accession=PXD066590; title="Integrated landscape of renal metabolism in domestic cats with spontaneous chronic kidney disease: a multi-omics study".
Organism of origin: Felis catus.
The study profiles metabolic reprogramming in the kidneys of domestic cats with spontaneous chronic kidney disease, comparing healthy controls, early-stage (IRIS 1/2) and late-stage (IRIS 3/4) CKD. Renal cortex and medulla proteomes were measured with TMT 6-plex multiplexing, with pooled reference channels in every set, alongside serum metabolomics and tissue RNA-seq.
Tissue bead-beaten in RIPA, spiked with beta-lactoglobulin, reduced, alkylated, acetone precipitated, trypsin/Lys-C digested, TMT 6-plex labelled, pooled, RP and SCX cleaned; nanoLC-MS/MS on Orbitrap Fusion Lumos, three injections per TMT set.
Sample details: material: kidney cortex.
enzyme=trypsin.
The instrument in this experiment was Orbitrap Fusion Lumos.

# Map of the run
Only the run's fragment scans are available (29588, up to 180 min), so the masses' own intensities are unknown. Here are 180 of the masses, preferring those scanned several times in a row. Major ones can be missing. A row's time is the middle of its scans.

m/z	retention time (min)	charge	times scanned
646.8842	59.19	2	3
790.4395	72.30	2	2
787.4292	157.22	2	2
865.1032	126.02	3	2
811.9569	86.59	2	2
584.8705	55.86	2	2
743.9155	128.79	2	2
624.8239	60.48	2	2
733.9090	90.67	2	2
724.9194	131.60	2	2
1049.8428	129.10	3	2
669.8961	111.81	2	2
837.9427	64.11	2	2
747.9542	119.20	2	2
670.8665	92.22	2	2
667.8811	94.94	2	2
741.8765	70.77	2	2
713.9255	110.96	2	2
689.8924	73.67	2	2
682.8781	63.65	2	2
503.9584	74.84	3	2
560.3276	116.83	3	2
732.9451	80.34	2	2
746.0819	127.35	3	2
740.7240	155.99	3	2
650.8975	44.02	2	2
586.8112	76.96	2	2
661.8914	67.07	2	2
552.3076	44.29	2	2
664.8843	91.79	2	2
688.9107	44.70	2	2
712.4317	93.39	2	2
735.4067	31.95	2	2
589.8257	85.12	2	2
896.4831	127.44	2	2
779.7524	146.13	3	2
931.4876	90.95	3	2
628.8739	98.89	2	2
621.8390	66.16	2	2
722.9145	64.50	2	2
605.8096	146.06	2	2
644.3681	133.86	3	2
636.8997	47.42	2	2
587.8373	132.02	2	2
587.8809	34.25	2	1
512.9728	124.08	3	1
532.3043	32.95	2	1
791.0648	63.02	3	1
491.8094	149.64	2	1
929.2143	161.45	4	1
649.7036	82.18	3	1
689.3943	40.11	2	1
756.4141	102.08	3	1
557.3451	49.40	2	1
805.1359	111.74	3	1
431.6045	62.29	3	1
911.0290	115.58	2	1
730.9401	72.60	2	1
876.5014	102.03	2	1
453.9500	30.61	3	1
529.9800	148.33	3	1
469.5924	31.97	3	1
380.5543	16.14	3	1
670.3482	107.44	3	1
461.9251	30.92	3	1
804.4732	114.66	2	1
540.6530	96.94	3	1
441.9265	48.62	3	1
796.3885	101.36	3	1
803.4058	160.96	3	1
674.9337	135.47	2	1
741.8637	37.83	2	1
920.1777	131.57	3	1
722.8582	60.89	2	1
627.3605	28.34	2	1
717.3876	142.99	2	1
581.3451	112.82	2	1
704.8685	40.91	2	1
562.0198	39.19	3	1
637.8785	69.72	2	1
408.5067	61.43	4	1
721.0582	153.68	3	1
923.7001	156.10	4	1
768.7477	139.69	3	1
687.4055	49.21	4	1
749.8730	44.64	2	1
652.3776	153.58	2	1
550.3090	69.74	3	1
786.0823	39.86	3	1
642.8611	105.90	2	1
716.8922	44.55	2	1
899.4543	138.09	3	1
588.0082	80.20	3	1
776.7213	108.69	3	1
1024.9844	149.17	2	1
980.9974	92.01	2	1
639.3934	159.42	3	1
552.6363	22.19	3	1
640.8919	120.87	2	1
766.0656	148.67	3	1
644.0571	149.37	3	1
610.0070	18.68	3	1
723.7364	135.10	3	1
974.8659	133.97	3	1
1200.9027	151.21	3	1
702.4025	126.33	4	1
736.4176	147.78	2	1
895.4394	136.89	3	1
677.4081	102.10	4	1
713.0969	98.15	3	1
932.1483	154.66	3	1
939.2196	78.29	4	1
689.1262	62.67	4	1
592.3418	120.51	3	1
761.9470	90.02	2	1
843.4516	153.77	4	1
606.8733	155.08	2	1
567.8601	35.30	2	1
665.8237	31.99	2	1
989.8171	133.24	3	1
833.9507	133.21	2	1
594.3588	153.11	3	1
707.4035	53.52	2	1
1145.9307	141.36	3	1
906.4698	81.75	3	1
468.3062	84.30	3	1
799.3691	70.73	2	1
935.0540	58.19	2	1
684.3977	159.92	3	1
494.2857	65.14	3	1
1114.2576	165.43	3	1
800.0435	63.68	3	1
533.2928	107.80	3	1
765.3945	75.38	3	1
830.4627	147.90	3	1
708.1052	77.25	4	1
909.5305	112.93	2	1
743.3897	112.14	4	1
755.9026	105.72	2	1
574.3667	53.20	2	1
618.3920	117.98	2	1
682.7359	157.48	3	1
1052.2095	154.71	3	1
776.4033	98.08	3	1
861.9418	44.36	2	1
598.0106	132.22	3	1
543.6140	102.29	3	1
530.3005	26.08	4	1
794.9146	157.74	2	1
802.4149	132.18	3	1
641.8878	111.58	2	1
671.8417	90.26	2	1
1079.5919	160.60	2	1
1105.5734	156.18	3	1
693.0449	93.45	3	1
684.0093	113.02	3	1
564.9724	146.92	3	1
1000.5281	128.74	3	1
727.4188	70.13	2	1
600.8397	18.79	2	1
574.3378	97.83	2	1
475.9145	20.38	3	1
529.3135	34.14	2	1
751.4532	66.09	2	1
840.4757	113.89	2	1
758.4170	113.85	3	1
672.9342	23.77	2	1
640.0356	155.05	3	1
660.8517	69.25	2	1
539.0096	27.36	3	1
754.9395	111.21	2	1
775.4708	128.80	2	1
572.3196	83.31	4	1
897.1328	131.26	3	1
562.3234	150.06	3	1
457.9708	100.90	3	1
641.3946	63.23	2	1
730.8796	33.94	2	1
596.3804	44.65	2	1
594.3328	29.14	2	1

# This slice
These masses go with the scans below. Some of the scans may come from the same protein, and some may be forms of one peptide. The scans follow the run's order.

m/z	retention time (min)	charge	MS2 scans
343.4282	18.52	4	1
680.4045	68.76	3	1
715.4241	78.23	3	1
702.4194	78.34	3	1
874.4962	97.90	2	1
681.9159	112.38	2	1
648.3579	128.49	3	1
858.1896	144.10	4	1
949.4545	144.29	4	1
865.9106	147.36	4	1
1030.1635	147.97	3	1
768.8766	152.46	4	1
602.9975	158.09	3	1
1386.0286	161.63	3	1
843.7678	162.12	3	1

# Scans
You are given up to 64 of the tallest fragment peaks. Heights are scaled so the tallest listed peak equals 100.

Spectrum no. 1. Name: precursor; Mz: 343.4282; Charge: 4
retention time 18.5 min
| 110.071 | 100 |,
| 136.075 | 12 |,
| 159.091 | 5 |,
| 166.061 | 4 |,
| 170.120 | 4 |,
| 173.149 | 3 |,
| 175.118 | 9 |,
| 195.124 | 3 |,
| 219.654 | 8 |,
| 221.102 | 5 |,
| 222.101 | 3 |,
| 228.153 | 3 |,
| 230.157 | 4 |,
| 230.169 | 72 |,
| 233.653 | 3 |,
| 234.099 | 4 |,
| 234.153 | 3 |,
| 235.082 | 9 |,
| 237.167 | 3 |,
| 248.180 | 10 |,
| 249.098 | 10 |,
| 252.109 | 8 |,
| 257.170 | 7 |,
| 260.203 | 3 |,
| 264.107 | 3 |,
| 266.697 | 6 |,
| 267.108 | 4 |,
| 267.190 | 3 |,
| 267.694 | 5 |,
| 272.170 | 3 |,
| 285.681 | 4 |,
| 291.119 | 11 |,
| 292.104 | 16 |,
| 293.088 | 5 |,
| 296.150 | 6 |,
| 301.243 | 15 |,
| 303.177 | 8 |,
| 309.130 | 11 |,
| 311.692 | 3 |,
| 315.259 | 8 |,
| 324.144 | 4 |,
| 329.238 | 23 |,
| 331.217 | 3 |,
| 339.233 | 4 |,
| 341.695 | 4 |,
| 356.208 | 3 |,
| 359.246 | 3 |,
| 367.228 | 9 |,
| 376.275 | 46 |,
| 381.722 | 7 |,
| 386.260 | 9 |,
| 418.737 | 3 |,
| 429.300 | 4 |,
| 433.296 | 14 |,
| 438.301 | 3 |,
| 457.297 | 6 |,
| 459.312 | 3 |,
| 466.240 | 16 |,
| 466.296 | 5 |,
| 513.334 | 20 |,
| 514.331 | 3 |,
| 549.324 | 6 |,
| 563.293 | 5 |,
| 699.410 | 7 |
Fragment assignments: no ion series assigned
Suggested sequence: none found

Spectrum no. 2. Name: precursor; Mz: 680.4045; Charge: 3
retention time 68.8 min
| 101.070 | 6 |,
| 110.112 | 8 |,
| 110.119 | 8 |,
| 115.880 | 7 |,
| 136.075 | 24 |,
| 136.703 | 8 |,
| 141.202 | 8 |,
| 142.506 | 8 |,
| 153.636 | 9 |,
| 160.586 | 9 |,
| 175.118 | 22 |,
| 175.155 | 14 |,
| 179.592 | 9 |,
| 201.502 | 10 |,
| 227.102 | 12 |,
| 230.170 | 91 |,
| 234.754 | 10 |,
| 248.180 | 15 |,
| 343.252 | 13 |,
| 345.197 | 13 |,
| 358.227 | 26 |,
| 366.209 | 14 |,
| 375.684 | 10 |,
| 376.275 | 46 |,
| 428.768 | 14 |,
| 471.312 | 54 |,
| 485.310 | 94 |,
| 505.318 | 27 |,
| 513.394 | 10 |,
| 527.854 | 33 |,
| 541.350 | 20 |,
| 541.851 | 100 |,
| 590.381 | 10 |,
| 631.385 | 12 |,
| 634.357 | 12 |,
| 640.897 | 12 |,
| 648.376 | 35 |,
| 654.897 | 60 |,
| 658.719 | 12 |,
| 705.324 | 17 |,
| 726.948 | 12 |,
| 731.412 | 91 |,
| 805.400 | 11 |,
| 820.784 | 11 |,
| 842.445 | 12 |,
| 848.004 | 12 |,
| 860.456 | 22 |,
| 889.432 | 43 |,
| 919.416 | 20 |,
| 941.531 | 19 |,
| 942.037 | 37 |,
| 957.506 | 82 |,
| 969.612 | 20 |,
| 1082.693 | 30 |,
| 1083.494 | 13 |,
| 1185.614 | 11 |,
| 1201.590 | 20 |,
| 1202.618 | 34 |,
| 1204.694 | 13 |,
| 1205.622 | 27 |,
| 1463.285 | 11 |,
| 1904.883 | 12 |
Fragment assignments: 376.275 = y1; 505.318 = y2; 634.357 = y3; 731.412 = y4; 366.209 = y4 2+; 860.456 = y5; 957.506 = y6; 848.004 = y11 2+; 345.197 = b1; 428.768 = b4 2+; 969.612 = b5; 485.310 = b5 2+; 1082.693 = b6; 541.851 = b6 2+; 590.381 = b7 2+; 654.897 = b8 2+; 842.445 = y5-H2O; 227.102 = internal PE; 230.170 = tag ion
Suggested sequence: (+229.16)-DGK(+229.16)PLLPEPEEK(+229.16), near certain

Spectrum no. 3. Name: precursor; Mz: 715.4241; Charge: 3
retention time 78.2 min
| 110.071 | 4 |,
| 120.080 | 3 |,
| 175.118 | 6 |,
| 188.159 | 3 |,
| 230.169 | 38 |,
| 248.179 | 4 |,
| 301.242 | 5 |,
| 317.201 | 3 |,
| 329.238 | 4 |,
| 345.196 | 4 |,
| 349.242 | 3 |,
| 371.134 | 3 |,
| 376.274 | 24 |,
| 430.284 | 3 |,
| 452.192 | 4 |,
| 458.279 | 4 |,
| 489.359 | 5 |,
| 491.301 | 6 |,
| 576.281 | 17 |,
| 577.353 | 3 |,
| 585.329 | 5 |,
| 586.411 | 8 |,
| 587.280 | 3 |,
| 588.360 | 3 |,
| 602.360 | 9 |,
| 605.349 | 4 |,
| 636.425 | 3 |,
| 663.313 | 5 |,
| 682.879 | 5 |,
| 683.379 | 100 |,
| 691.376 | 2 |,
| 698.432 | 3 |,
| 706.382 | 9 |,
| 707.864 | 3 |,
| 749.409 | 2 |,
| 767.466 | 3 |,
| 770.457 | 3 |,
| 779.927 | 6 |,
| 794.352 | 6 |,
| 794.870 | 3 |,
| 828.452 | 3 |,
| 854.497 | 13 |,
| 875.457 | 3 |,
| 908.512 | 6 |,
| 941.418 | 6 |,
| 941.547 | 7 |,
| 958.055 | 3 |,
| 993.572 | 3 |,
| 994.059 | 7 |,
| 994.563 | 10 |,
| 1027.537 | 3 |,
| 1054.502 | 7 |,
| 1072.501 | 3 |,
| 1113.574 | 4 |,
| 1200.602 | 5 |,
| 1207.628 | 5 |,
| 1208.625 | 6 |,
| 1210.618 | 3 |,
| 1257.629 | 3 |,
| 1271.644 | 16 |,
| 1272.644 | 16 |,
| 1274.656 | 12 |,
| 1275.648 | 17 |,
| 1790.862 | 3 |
Fragment assignments: 376.274 = y1; 489.359 = y2; 586.411 = y3; 941.547 = y6; 698.432 = y8 2+; 770.457 = y10 2+; 908.512 = y12 2+; 329.238 = b1; 605.349 = b3; 602.360 = b7 2+; 779.927 = b10 2+; 828.452 = b11 2+; 301.242 = a1; 577.353 = a3; 120.080 = F immonium; 230.169 = tag ion
Suggested sequence: (+229.16)-VFEGSPK(+229.16)PEEPLK(+229.16), near certain

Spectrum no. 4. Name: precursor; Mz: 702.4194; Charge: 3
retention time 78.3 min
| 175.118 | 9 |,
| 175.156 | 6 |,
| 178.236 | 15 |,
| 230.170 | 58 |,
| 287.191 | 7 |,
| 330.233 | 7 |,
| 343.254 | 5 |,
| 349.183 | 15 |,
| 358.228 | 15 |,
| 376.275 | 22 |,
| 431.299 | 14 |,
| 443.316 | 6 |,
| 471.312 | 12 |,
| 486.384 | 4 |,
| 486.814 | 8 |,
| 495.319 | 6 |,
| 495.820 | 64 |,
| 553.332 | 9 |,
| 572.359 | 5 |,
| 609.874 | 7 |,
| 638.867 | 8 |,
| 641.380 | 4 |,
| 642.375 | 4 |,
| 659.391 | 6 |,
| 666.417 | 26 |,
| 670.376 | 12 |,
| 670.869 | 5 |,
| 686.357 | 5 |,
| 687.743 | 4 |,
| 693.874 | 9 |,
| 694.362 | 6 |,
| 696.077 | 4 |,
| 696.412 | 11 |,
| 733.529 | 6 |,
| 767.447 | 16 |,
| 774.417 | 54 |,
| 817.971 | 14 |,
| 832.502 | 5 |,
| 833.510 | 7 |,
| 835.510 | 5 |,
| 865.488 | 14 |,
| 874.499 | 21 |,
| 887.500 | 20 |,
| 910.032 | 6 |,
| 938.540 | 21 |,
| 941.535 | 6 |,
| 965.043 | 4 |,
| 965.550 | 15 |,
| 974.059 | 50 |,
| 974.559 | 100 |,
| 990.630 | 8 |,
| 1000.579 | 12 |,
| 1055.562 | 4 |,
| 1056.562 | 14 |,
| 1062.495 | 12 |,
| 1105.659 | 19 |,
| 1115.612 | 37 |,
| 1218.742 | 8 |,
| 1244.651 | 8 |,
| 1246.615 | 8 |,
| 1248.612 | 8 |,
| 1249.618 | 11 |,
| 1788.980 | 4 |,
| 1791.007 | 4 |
Fragment assignments: 376.275 = y1; 733.529 = y2; 431.299 = y3 2+; 990.630 = y4; 495.820 = y4 2+; 1105.659 = y5; 553.332 = y5 2+; 1218.742 = y6; 609.874 = y6 2+; 666.417 = y7 2+; 767.447 = y9 2+; 817.971 = y10 2+; 910.032 = y12 2+; 287.191 = b1; 358.228 = b2; 471.312 = b3; 572.359 = b4; 659.391 = b5; 774.417 = b6; 887.500 = b7; 1000.579 = b8; 1115.612 = b9; 1244.651 = b10; 865.488 = b12 2+; 486.814 = y4-H2O 2+; 641.380 = b5-H2O; 330.233 = a2; 443.316 = a3; 696.412 = precursor-H2O 3+; 230.170 = tag ion
Suggested sequence: (+229.16)-GALTSDIIDEQK(+229.16)K(+229.16), near certain
Probable co-eluting peptide: (+229.16)-INQGWLDSSR, charge 2, m/z 702.87; its peaks: 175.118 = y1; 349.183 = y3; 642.375 = b4; 941.535 = b6; 1056.562 = b7; 1062.495 = y9

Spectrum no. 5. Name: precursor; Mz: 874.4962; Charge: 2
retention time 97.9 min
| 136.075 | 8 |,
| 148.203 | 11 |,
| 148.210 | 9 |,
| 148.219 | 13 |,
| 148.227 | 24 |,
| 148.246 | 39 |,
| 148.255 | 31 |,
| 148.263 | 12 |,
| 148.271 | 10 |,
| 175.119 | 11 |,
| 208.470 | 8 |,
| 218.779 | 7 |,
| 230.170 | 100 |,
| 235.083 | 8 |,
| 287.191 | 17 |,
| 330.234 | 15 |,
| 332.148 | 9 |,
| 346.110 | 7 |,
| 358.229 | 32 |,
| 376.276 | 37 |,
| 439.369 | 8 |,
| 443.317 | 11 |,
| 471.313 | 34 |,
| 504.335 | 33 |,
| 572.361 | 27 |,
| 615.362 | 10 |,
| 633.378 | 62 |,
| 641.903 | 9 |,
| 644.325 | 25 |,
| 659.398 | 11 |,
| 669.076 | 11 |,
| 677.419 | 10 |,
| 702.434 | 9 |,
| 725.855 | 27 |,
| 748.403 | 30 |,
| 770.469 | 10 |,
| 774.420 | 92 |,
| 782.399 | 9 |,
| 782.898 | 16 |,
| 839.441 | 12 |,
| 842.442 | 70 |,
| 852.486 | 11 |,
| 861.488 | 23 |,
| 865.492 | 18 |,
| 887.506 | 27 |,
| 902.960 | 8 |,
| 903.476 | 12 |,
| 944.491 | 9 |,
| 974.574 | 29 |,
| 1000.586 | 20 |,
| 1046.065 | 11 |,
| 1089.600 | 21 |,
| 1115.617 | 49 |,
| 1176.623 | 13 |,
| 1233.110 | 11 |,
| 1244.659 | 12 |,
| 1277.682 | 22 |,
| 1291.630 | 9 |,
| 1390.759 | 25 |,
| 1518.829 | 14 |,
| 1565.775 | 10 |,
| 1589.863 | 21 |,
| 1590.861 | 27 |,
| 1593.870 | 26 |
Compared with scan 4, the neutral mass is about 357.26 Da lighter. The peaks in common include that scan's b4, b5, b6, b7, b8, b9, b10 and y1. Shifted by that mass: scan 4's y4 to 633.378 (y3 here), y5 to 748.403 (y4 here), y6 to 861.488 (y5 here).
Fragment assignments: 376.276 = y1; 504.335 = y2; 633.378 = y3; 748.403 = y4; 861.488 = y5; 974.574 = y6; 1089.600 = y7; 1176.623 = y8; 1277.682 = y9; 1390.759 = y10; 287.191 = b1; 358.229 = b2; 471.313 = b3; 572.361 = b4; 659.398 = b5; 774.420 = b6; 887.506 = b7; 1000.586 = b8; 1115.617 = b9; 1244.659 = b10; 615.362 = y3-H2O; 330.234 = a2; 443.317 = a3; 865.492 = precursor-H2O 2+; 230.170 = tag ion
Suggested sequence: (+229.16)-GALTSDIIDEQK(+229.16), near certain

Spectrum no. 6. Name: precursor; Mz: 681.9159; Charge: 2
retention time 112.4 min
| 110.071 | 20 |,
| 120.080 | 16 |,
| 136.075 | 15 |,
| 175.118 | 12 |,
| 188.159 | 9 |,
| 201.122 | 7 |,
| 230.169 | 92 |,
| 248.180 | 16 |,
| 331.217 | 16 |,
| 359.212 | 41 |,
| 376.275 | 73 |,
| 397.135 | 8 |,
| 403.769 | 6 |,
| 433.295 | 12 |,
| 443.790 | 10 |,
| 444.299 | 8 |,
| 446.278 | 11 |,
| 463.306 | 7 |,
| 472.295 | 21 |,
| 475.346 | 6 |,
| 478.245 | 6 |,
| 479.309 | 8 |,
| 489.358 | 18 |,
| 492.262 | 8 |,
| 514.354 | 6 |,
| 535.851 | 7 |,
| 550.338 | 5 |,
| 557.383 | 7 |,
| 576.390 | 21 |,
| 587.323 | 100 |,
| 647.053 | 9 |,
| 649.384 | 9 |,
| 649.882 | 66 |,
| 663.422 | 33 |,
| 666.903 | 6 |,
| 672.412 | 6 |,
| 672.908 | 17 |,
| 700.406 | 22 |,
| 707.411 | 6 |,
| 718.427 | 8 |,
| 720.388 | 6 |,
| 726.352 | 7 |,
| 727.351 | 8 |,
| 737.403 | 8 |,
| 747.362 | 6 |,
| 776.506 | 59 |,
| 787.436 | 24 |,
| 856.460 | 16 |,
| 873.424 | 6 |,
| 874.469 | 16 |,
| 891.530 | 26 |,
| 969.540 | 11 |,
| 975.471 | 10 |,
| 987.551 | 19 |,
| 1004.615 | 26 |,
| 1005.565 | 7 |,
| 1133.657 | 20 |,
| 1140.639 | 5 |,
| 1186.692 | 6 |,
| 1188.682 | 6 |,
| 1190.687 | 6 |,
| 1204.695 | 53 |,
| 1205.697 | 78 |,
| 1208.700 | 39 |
Fragment assignments: 376.275 = y1; 489.358 = y2; 576.390 = y3; 663.422 = y4; 776.506 = y5; 891.530 = y6; 1004.615 = y7; 359.212 = b1; 472.295 = b2; 587.323 = b3; 700.406 = b4; 787.436 = b5; 874.469 = b6; 987.551 = b7; 856.460 = b6-H2O; 969.540 = b7-H2O; 331.217 = a1; 444.299 = a2; 672.412 = a4; 672.908 = precursor-H2O 2+; 201.122 = internal LS; 230.169 = tag ion
Suggested sequence: (+229.16)-ELDLSSIK(+229.16), near certain

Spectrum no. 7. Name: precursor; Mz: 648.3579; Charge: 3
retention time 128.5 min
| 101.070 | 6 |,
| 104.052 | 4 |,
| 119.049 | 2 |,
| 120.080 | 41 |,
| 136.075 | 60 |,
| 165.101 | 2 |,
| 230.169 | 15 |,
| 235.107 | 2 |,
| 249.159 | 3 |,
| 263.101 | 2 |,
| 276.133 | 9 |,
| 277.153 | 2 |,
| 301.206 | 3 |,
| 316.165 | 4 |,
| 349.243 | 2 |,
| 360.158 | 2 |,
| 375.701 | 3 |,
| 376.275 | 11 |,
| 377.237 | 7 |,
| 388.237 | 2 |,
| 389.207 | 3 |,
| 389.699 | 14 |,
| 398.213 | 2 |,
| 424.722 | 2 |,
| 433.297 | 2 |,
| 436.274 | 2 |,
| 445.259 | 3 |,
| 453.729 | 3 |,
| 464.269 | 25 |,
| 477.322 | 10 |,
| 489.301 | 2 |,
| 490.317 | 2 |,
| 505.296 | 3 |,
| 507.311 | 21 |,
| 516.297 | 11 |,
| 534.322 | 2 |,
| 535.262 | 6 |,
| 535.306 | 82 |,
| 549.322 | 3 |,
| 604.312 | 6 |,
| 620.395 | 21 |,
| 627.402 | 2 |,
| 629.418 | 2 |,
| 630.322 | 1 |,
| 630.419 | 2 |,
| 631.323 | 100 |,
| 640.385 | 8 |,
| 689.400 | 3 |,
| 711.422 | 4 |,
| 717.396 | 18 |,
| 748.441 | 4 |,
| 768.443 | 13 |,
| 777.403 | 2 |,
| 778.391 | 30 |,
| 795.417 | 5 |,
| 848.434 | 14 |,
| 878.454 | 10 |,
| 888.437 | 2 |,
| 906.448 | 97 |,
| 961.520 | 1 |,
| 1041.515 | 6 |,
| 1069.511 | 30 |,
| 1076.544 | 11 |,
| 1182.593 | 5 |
Fragment assignments: 376.275 = y1; 477.322 = y2; 640.385 = y3; 711.422 = y4; 768.443 = y5; 604.312 = b4; 717.396 = b5; 848.434 = b6; 961.520 = b7; 1076.544 = b8; 689.400 = a5; 360.158 = internal MLD; 104.052 = M immonium; 136.075 = Y immonium; 230.169 = tag ion
Suggested sequence: (+229.16)-ETSGLMLDVGAYTK(+229.16), near certain

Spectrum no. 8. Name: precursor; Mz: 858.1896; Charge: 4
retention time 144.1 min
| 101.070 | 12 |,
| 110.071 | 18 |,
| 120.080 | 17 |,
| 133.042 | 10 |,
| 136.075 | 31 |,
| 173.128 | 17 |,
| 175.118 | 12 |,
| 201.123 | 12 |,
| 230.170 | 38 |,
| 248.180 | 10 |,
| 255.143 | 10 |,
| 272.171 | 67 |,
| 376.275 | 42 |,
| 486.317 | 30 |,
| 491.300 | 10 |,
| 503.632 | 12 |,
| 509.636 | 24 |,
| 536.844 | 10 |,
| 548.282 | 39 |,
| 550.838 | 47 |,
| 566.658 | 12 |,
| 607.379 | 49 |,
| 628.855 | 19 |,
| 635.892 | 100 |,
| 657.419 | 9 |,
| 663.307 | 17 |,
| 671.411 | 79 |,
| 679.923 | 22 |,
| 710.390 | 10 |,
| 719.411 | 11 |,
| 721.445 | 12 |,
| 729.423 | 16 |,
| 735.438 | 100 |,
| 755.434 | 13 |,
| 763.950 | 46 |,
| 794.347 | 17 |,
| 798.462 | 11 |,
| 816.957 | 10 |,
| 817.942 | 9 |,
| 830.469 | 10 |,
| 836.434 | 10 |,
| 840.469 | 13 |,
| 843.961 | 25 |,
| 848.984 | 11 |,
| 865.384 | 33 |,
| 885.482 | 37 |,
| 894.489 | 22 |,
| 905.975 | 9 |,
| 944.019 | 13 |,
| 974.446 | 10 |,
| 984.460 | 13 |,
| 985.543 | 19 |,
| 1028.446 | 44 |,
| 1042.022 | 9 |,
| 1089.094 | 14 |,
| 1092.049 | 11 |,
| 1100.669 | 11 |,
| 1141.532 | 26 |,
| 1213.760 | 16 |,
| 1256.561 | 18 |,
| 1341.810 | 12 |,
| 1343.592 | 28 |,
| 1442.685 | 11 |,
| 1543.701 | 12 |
Fragment assignments: 175.118 = y1; 272.171 = y2; 548.282 = y4; 663.307 = y5; 794.347 = y6; 865.384 = y7; 1028.446 = y8; 1141.532 = y9; 1256.561 = y10; 1343.592 = y11; 1543.701 = y13; 486.317 = b5 2+; 1100.669 = b6; 550.838 = b6 2+; 1213.760 = b7; 607.379 = b7 2+; 635.892 = b8 2+; 1341.810 = b9; 671.411 = b9 2+; 735.438 = b10 2+; 763.950 = b11 2+; 843.961 = b12 2+; 894.489 = b13 2+; 944.019 = b14 2+; 255.143 = y2-NH3; 755.434 = b11-NH3 2+; 885.482 = b13-H2O 2+; 985.543 = b15-H2O 2+; 173.128 = internal TV-CO; 201.123 = internal TV; 101.070 = Q immonium; 120.080 = F immonium; 133.042 = C(cam) immonium; 136.075 = Y immonium; 230.170 = tag ion
Suggested sequence: (+229.16)-K(+229.16)VAVDELGAQGC(+57.02)TVTVSDLYAMDFEPR, near certain

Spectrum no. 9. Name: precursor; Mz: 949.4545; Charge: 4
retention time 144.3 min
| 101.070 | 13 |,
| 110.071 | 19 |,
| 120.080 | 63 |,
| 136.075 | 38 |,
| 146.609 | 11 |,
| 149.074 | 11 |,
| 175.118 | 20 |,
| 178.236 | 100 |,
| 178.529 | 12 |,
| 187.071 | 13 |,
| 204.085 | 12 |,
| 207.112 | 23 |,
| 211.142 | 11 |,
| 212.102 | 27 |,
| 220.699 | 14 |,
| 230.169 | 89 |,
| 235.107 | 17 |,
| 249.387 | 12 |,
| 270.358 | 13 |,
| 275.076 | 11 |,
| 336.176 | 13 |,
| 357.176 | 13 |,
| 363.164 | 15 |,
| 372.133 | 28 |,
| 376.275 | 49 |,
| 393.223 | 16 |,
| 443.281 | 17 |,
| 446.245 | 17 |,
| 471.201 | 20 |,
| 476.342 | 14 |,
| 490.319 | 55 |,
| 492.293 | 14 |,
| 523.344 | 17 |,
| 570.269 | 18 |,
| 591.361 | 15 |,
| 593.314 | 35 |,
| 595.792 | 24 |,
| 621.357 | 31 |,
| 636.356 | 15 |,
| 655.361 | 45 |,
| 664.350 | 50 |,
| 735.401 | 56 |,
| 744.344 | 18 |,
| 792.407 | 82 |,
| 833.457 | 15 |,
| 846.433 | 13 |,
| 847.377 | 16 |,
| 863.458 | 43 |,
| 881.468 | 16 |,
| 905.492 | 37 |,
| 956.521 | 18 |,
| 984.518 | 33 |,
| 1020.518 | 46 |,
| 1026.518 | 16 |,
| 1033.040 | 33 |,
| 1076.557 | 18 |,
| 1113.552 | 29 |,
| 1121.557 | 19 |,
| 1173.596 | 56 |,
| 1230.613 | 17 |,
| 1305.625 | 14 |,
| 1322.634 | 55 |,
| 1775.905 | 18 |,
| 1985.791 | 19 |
Fragment assignments: 376.275 = y1; 490.319 = y2; 621.357 = y3; 735.401 = y4; 863.458 = y5; 1026.518 = y6; 1113.552 = y7; 446.245 = b2; 593.314 = b3; 664.350 = b4; 792.407 = b5; 905.492 = b6; 1020.518 = b7; 1121.557 = b8; 1322.634 = b10; 846.433 = y5-NH3; 636.356 = a4; 187.071 = internal AD; 207.112 = internal SF-CO; 212.102 = internal NP; 235.107 = internal SF; 357.176 = internal QID; 372.133 = internal PNC(+57.02); 471.201 = internal PNC(+57.02)V; 570.269 = internal PNC(+57.02)VV; 101.070 = Q immonium; 120.080 = F immonium; 136.075 = Y immonium; 230.169 = tag ion
Suggested sequence: (+229.16)-SEFAQIDTSNPNC(+57.02)VVIADAGESFSYQNMNK(+229.16), near certain

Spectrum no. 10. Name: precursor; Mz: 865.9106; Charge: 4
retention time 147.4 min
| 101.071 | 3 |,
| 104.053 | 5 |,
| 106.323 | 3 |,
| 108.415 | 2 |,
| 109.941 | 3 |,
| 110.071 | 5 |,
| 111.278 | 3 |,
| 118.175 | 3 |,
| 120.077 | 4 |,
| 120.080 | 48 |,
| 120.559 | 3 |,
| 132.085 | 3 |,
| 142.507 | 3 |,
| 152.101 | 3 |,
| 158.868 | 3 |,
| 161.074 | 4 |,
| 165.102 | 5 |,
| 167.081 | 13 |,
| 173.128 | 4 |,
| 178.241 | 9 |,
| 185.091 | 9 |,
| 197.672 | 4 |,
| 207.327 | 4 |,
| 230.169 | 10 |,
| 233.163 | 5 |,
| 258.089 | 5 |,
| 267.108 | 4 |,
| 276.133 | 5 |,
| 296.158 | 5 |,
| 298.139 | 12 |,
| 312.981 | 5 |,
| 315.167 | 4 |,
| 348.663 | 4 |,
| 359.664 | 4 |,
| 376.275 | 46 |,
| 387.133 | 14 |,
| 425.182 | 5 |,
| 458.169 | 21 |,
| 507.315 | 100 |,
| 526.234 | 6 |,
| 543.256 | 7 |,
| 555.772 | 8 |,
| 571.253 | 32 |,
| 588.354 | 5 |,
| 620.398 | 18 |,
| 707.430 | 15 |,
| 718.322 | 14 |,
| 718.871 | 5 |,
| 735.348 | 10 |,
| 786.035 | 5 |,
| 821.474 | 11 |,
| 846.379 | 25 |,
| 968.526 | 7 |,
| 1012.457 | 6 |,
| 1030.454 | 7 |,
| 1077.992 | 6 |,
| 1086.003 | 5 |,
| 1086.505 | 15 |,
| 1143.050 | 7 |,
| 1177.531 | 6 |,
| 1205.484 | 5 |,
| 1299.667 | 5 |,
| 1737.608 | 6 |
Fragment assignments: no ion series assigned
Suggested sequence: none found

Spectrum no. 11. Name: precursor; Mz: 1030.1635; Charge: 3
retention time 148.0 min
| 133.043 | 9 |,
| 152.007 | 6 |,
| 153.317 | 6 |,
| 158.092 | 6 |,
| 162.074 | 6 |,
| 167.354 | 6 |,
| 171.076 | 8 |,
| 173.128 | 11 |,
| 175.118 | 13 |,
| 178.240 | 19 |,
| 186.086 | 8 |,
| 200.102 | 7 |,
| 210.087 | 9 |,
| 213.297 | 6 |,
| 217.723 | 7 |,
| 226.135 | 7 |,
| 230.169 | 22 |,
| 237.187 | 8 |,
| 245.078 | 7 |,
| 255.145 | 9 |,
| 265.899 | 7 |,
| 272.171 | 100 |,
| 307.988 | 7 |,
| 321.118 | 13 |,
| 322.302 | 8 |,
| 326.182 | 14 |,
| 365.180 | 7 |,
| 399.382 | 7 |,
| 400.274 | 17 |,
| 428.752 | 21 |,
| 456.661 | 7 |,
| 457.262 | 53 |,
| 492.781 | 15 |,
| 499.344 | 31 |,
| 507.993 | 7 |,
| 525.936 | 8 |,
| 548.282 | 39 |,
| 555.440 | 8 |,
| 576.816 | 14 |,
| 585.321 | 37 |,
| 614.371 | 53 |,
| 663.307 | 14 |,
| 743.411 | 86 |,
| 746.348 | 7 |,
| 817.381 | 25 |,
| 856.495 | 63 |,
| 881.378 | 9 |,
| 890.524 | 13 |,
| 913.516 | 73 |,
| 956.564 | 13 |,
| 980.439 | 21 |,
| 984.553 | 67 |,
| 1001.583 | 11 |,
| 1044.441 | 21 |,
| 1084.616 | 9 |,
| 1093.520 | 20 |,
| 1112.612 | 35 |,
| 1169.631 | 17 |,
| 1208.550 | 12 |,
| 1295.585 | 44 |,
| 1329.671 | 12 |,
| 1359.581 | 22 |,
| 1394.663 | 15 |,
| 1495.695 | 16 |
Against scan 8, this peptide measures about 341.26 Da lighter. The peaks in common include that scan's y1, y2, y4 and y5.
Fragment assignments: 175.118 = y1; 272.171 = y2; 548.282 = y4; 663.307 = y5; 881.378 = y7; 1044.441 = y8; 1359.581 = y11; 400.274 = b2; 499.344 = b3; 614.371 = b4; 743.411 = b5; 856.495 = b6; 913.516 = b7; 984.553 = b8; 1112.612 = b9; 1169.631 = b10; 1329.671 = b11; 158.092 = y1-NH3; 255.145 = y2-NH3; 746.348 = y6-CH4SO; 817.381 = y7-CH4SO; 980.439 = y8-CH4SO; 1208.550 = y10-CH4SO; 1295.585 = y11-CH4SO; 1394.663 = y12-CH4SO; 1495.695 = y13-CH4SO; 956.564 = a8; 1084.616 = a9; 186.086 = internal QG; 200.102 = internal AQ; 245.078 = internal DE; 133.043 = C(cam) immonium; 230.169 = tag ion
Suggested sequence: (+229.16)-VAVDELGAQGC(+57.02)TVTVSDLYAM(+15.99)DFEPR, near certain

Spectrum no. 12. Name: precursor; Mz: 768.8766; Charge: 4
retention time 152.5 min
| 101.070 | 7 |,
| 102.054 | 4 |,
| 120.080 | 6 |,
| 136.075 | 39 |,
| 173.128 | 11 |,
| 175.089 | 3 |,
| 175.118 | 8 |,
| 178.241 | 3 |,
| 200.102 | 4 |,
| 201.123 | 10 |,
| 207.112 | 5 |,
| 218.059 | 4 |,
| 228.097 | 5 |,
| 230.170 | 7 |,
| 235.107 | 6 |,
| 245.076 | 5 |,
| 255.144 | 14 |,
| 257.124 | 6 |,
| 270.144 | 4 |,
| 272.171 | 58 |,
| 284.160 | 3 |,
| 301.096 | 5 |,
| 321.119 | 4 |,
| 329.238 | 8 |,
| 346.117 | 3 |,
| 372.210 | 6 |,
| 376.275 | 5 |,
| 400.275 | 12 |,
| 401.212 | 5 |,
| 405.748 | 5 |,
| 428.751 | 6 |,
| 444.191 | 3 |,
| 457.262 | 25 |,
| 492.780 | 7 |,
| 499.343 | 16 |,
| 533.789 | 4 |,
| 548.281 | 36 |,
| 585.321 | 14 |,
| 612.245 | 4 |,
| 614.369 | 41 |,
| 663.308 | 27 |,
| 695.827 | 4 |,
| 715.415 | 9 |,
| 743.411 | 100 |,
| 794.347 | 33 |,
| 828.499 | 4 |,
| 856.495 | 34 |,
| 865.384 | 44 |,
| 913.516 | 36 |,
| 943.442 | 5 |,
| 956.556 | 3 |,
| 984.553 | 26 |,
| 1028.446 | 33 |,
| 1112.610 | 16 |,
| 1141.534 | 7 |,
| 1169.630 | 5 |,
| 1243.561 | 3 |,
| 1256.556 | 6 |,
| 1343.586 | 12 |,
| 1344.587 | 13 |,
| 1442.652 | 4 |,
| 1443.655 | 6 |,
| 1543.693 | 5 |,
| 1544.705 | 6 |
Compared with scan 11, the neutral mass is about 15.99 Da lighter. Recurring here: that scan's b7, b8, b9, b10, y1, y2, y4 and y5. Shifted by that mass: scan 11's y7 to 865.384, y8 to 1028.446, y11 to 1343.586.
Fragment assignments: 175.118 = y1; 272.171 = y2; 401.212 = y3; 548.281 = y4; 663.308 = y5; 794.347 = y6; 865.384 = y7; 1028.446 = y8; 1141.534 = y9; 1256.556 = y10; 1343.586 = y11; 1442.652 = y12; 1543.693 = y13; 329.238 = b1; 400.275 = b2; 499.343 = b3; 614.369 = b4; 743.411 = b5; 856.495 = b6; 913.516 = b7; 984.553 = b8; 1112.610 = b9; 1169.630 = b10; 255.144 = y2-NH3; 715.415 = a5; 828.499 = a6; 956.556 = a8; 173.128 = internal TV-CO; 200.102 = internal AQ; 201.123 = internal TV; 207.112 = internal YA-CO; 218.059 = internal GC(+57.02); 235.107 = internal YA; 245.076 = internal DE; 257.124 = internal GAQ; 346.117 = internal QGC(+57.02); 101.070 = Q immonium; 102.054 = E immonium; 120.080 = F immonium; 136.075 = Y immonium; 230.170 = tag ion; 1344.587 = y11 iso1; 1443.655 = y12 iso1; 1544.705 = y13 iso1
Suggested sequence: (+229.16)-VAVDELGAQGC(+57.02)TVTVSDLYAMDFEPR, near certain

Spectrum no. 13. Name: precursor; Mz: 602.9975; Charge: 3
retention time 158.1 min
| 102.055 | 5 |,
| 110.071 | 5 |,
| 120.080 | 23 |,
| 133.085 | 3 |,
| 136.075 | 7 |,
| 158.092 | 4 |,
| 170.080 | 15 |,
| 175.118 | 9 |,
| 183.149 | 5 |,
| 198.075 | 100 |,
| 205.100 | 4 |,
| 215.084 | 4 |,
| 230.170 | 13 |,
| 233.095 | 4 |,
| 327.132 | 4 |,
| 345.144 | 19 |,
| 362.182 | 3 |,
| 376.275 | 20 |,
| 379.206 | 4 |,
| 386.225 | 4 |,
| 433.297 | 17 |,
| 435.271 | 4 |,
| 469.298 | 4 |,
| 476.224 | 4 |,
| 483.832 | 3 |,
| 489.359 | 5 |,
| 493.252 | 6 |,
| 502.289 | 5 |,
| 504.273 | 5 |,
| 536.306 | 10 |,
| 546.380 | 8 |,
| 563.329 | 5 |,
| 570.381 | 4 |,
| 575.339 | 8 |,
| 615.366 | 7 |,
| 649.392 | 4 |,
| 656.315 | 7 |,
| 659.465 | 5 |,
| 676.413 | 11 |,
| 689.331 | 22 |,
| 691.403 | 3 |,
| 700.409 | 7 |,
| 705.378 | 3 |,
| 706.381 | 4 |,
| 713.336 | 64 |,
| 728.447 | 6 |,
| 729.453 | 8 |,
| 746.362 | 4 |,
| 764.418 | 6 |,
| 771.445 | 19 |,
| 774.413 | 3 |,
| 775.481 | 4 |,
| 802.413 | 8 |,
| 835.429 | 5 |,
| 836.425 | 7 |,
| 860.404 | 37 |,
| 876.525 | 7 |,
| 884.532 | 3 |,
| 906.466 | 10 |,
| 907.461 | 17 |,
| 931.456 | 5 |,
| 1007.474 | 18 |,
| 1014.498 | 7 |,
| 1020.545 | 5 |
Fragment assignments: 175.118 = y1; 435.271 = y3; 563.329 = y4; 676.413 = y5; 775.481 = y6; 876.525 = y7; 689.331 = b4; 802.413 = b5; 931.456 = b6; 158.092 = y1-NH3; 1014.498 = b7-H2O; 774.413 = a5; 102.055 = E immonium; 120.080 = F immonium; 230.170 = tag ion
Suggested sequence: (+229.16)-TQDDLETVLQLFR, near certain

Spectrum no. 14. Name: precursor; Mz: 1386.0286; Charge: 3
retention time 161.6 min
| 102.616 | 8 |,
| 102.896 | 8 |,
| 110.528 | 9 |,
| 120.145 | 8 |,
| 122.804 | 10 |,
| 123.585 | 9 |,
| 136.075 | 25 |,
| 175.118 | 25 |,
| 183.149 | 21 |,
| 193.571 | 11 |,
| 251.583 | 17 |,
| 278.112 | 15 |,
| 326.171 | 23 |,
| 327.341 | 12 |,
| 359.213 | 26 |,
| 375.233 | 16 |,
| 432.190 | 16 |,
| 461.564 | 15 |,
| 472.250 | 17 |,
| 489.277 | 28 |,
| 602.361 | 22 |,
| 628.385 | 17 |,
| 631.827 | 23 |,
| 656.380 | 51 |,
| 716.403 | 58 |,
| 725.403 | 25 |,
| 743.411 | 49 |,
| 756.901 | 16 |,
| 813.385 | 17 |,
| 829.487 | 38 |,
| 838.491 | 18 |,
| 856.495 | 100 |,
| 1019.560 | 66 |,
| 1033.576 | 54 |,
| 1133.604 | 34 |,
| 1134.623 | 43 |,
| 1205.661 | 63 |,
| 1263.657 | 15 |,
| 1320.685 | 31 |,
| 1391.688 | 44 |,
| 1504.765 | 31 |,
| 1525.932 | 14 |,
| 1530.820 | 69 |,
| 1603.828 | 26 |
Fragment assignments: 175.118 = y1; 375.233 = y3; 489.277 = y4; 602.361 = y5; 716.403 = y6; 829.487 = y7; 1033.576 = y9; 1134.623 = y10; 1205.661 = y11; 1320.685 = y12; 1530.820 = y14; 359.213 = b1; 656.380 = b4; 743.411 = b5; 856.495 = b6; 1019.560 = b7; 1133.604 = b8; 1391.688 = b10; 1504.765 = b11; 1603.828 = b12; 472.250 = y4-NH3; 725.403 = b5-H2O; 838.491 = b6-H2O; 628.385 = a4; 278.112 = internal YN; 326.171 = internal PID; 432.190 = internal VSMN; 136.075 = Y immonium
Suggested sequence: (+229.16)-ESPLSLYNEELVSMNVQGNYEPIDATGFININSLR, near certain

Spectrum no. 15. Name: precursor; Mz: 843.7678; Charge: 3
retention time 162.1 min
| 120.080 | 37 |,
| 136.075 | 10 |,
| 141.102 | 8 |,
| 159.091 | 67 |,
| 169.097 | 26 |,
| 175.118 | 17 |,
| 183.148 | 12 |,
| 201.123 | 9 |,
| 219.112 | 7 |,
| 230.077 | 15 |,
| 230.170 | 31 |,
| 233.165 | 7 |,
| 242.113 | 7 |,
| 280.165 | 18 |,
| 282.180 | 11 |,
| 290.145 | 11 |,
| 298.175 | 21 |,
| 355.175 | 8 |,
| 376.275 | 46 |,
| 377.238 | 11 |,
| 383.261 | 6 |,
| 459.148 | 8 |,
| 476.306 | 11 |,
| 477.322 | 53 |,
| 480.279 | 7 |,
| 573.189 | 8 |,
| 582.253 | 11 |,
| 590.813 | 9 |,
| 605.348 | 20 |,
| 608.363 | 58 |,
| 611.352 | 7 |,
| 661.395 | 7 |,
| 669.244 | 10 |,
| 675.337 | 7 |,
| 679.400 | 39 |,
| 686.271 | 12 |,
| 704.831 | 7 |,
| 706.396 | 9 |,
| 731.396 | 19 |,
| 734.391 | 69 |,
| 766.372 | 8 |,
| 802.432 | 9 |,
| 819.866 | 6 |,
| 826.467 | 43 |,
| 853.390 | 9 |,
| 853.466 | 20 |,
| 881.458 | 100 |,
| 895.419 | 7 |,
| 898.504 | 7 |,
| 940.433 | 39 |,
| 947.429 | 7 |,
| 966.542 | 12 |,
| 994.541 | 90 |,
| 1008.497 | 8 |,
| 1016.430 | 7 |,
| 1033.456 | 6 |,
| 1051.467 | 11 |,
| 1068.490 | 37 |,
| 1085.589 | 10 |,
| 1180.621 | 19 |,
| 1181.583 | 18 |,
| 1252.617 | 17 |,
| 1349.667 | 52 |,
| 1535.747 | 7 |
Fragment assignments: 175.118 = y1; 290.145 = y2; 582.253 = y4; 766.372 = y6; 940.433 = y8; 1068.490 = y9; 1181.583 = y10; 1252.617 = y11; 1349.667 = y12; 675.337 = y12 2+; 1535.747 = y13; 377.238 = b1; 476.306 = b2; 605.348 = b3; 734.391 = b4; 881.458 = b5; 994.541 = b6; 1180.621 = b7; 1051.467 = y9-NH3; 706.396 = a4; 853.466 = a5; 966.542 = a6; 141.102 = internal PA-CO; 169.097 = internal PA; 282.180 = internal PAI; 355.175 = internal WPA; 120.080 = F immonium; 136.075 = Y immonium; 159.091 = W immonium; 230.170 = tag ion
Suggested sequence: (+229.16)-FVEEFIWPAIQSSALYEDR, near certain

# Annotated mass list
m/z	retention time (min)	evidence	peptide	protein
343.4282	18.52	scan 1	unknown	-
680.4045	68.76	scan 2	(+229.16)-DGK(+229.16)PLLPEPEEK(+229.16)	CAST
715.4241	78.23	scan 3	(+229.16)-VFEGSPK(+229.16)PEEPLK(+229.16)	NCEH1
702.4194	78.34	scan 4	(+229.16)-GALTSDIIDEQK(+229.16)K(+229.16)	NQO2
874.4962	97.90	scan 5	(+229.16)-GALTSDIIDEQK(+229.16)	NQO2
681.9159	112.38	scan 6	(+229.16)-ELDLSSIK(+229.16)	CAST
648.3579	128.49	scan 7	(+229.16)-ETSGLMLDVGAYTK(+229.16)	LHPP
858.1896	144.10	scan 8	(+229.16)-K(+229.16)VAVDELGAQGC(+57.02)TVTVSDLYAMDFEPR	NQO2
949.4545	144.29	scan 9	(+229.16)-SEFAQIDTSNPNC(+57.02)VVIADAGESFSYQNMNK(+229.16)	LHPP
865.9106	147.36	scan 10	unknown	-
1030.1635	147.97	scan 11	(+229.16)-VAVDELGAQGC(+57.02)TVTVSDLYAM(+15.99)DFEPR	NQO2
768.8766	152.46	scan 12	(+229.16)-VAVDELGAQGC(+57.02)TVTVSDLYAMDFEPR	NQO2
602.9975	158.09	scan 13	(+229.16)-TQDDLETVLQLFR	KANK2
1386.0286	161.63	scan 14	(+229.16)-ESPLSLYNEELVSMNVQGNYEPIDATGFININSLR	ASS1
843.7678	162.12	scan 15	(+229.16)-FVEEFIWPAIQSSALYEDR	ASS1

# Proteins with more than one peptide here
- Scans 2 and 6: 2 peptides of Calpastatin (CAST, A0ABI7WUM1). These scans cover residues 391-398 and 433-444 of its 799 residues.
- Scans 4, 5, 8, 11 and 12: 4 peptides of N-ribosyldihydronicotinamide:quinone dehydrogenase 2 (NQO2, A0ABI7XSZ0). These scans cover residues 24-50 and 79-91 of its 231 residues.
- Scans 7 and 9: 2 peptides of Phospholysine phosphohistidine inorganic pyrophosphate phosphatase (LHPP, A0ABI7WQA4). These scans cover residues 108-137 and 161-174 of its 342 residues.
- Scans 14 and 15: 2 peptides of argininosuccinate synthase (ASS1, A0ABI7Y4R5). These scans cover residues 119-137 and 415-449 of its 463 residues.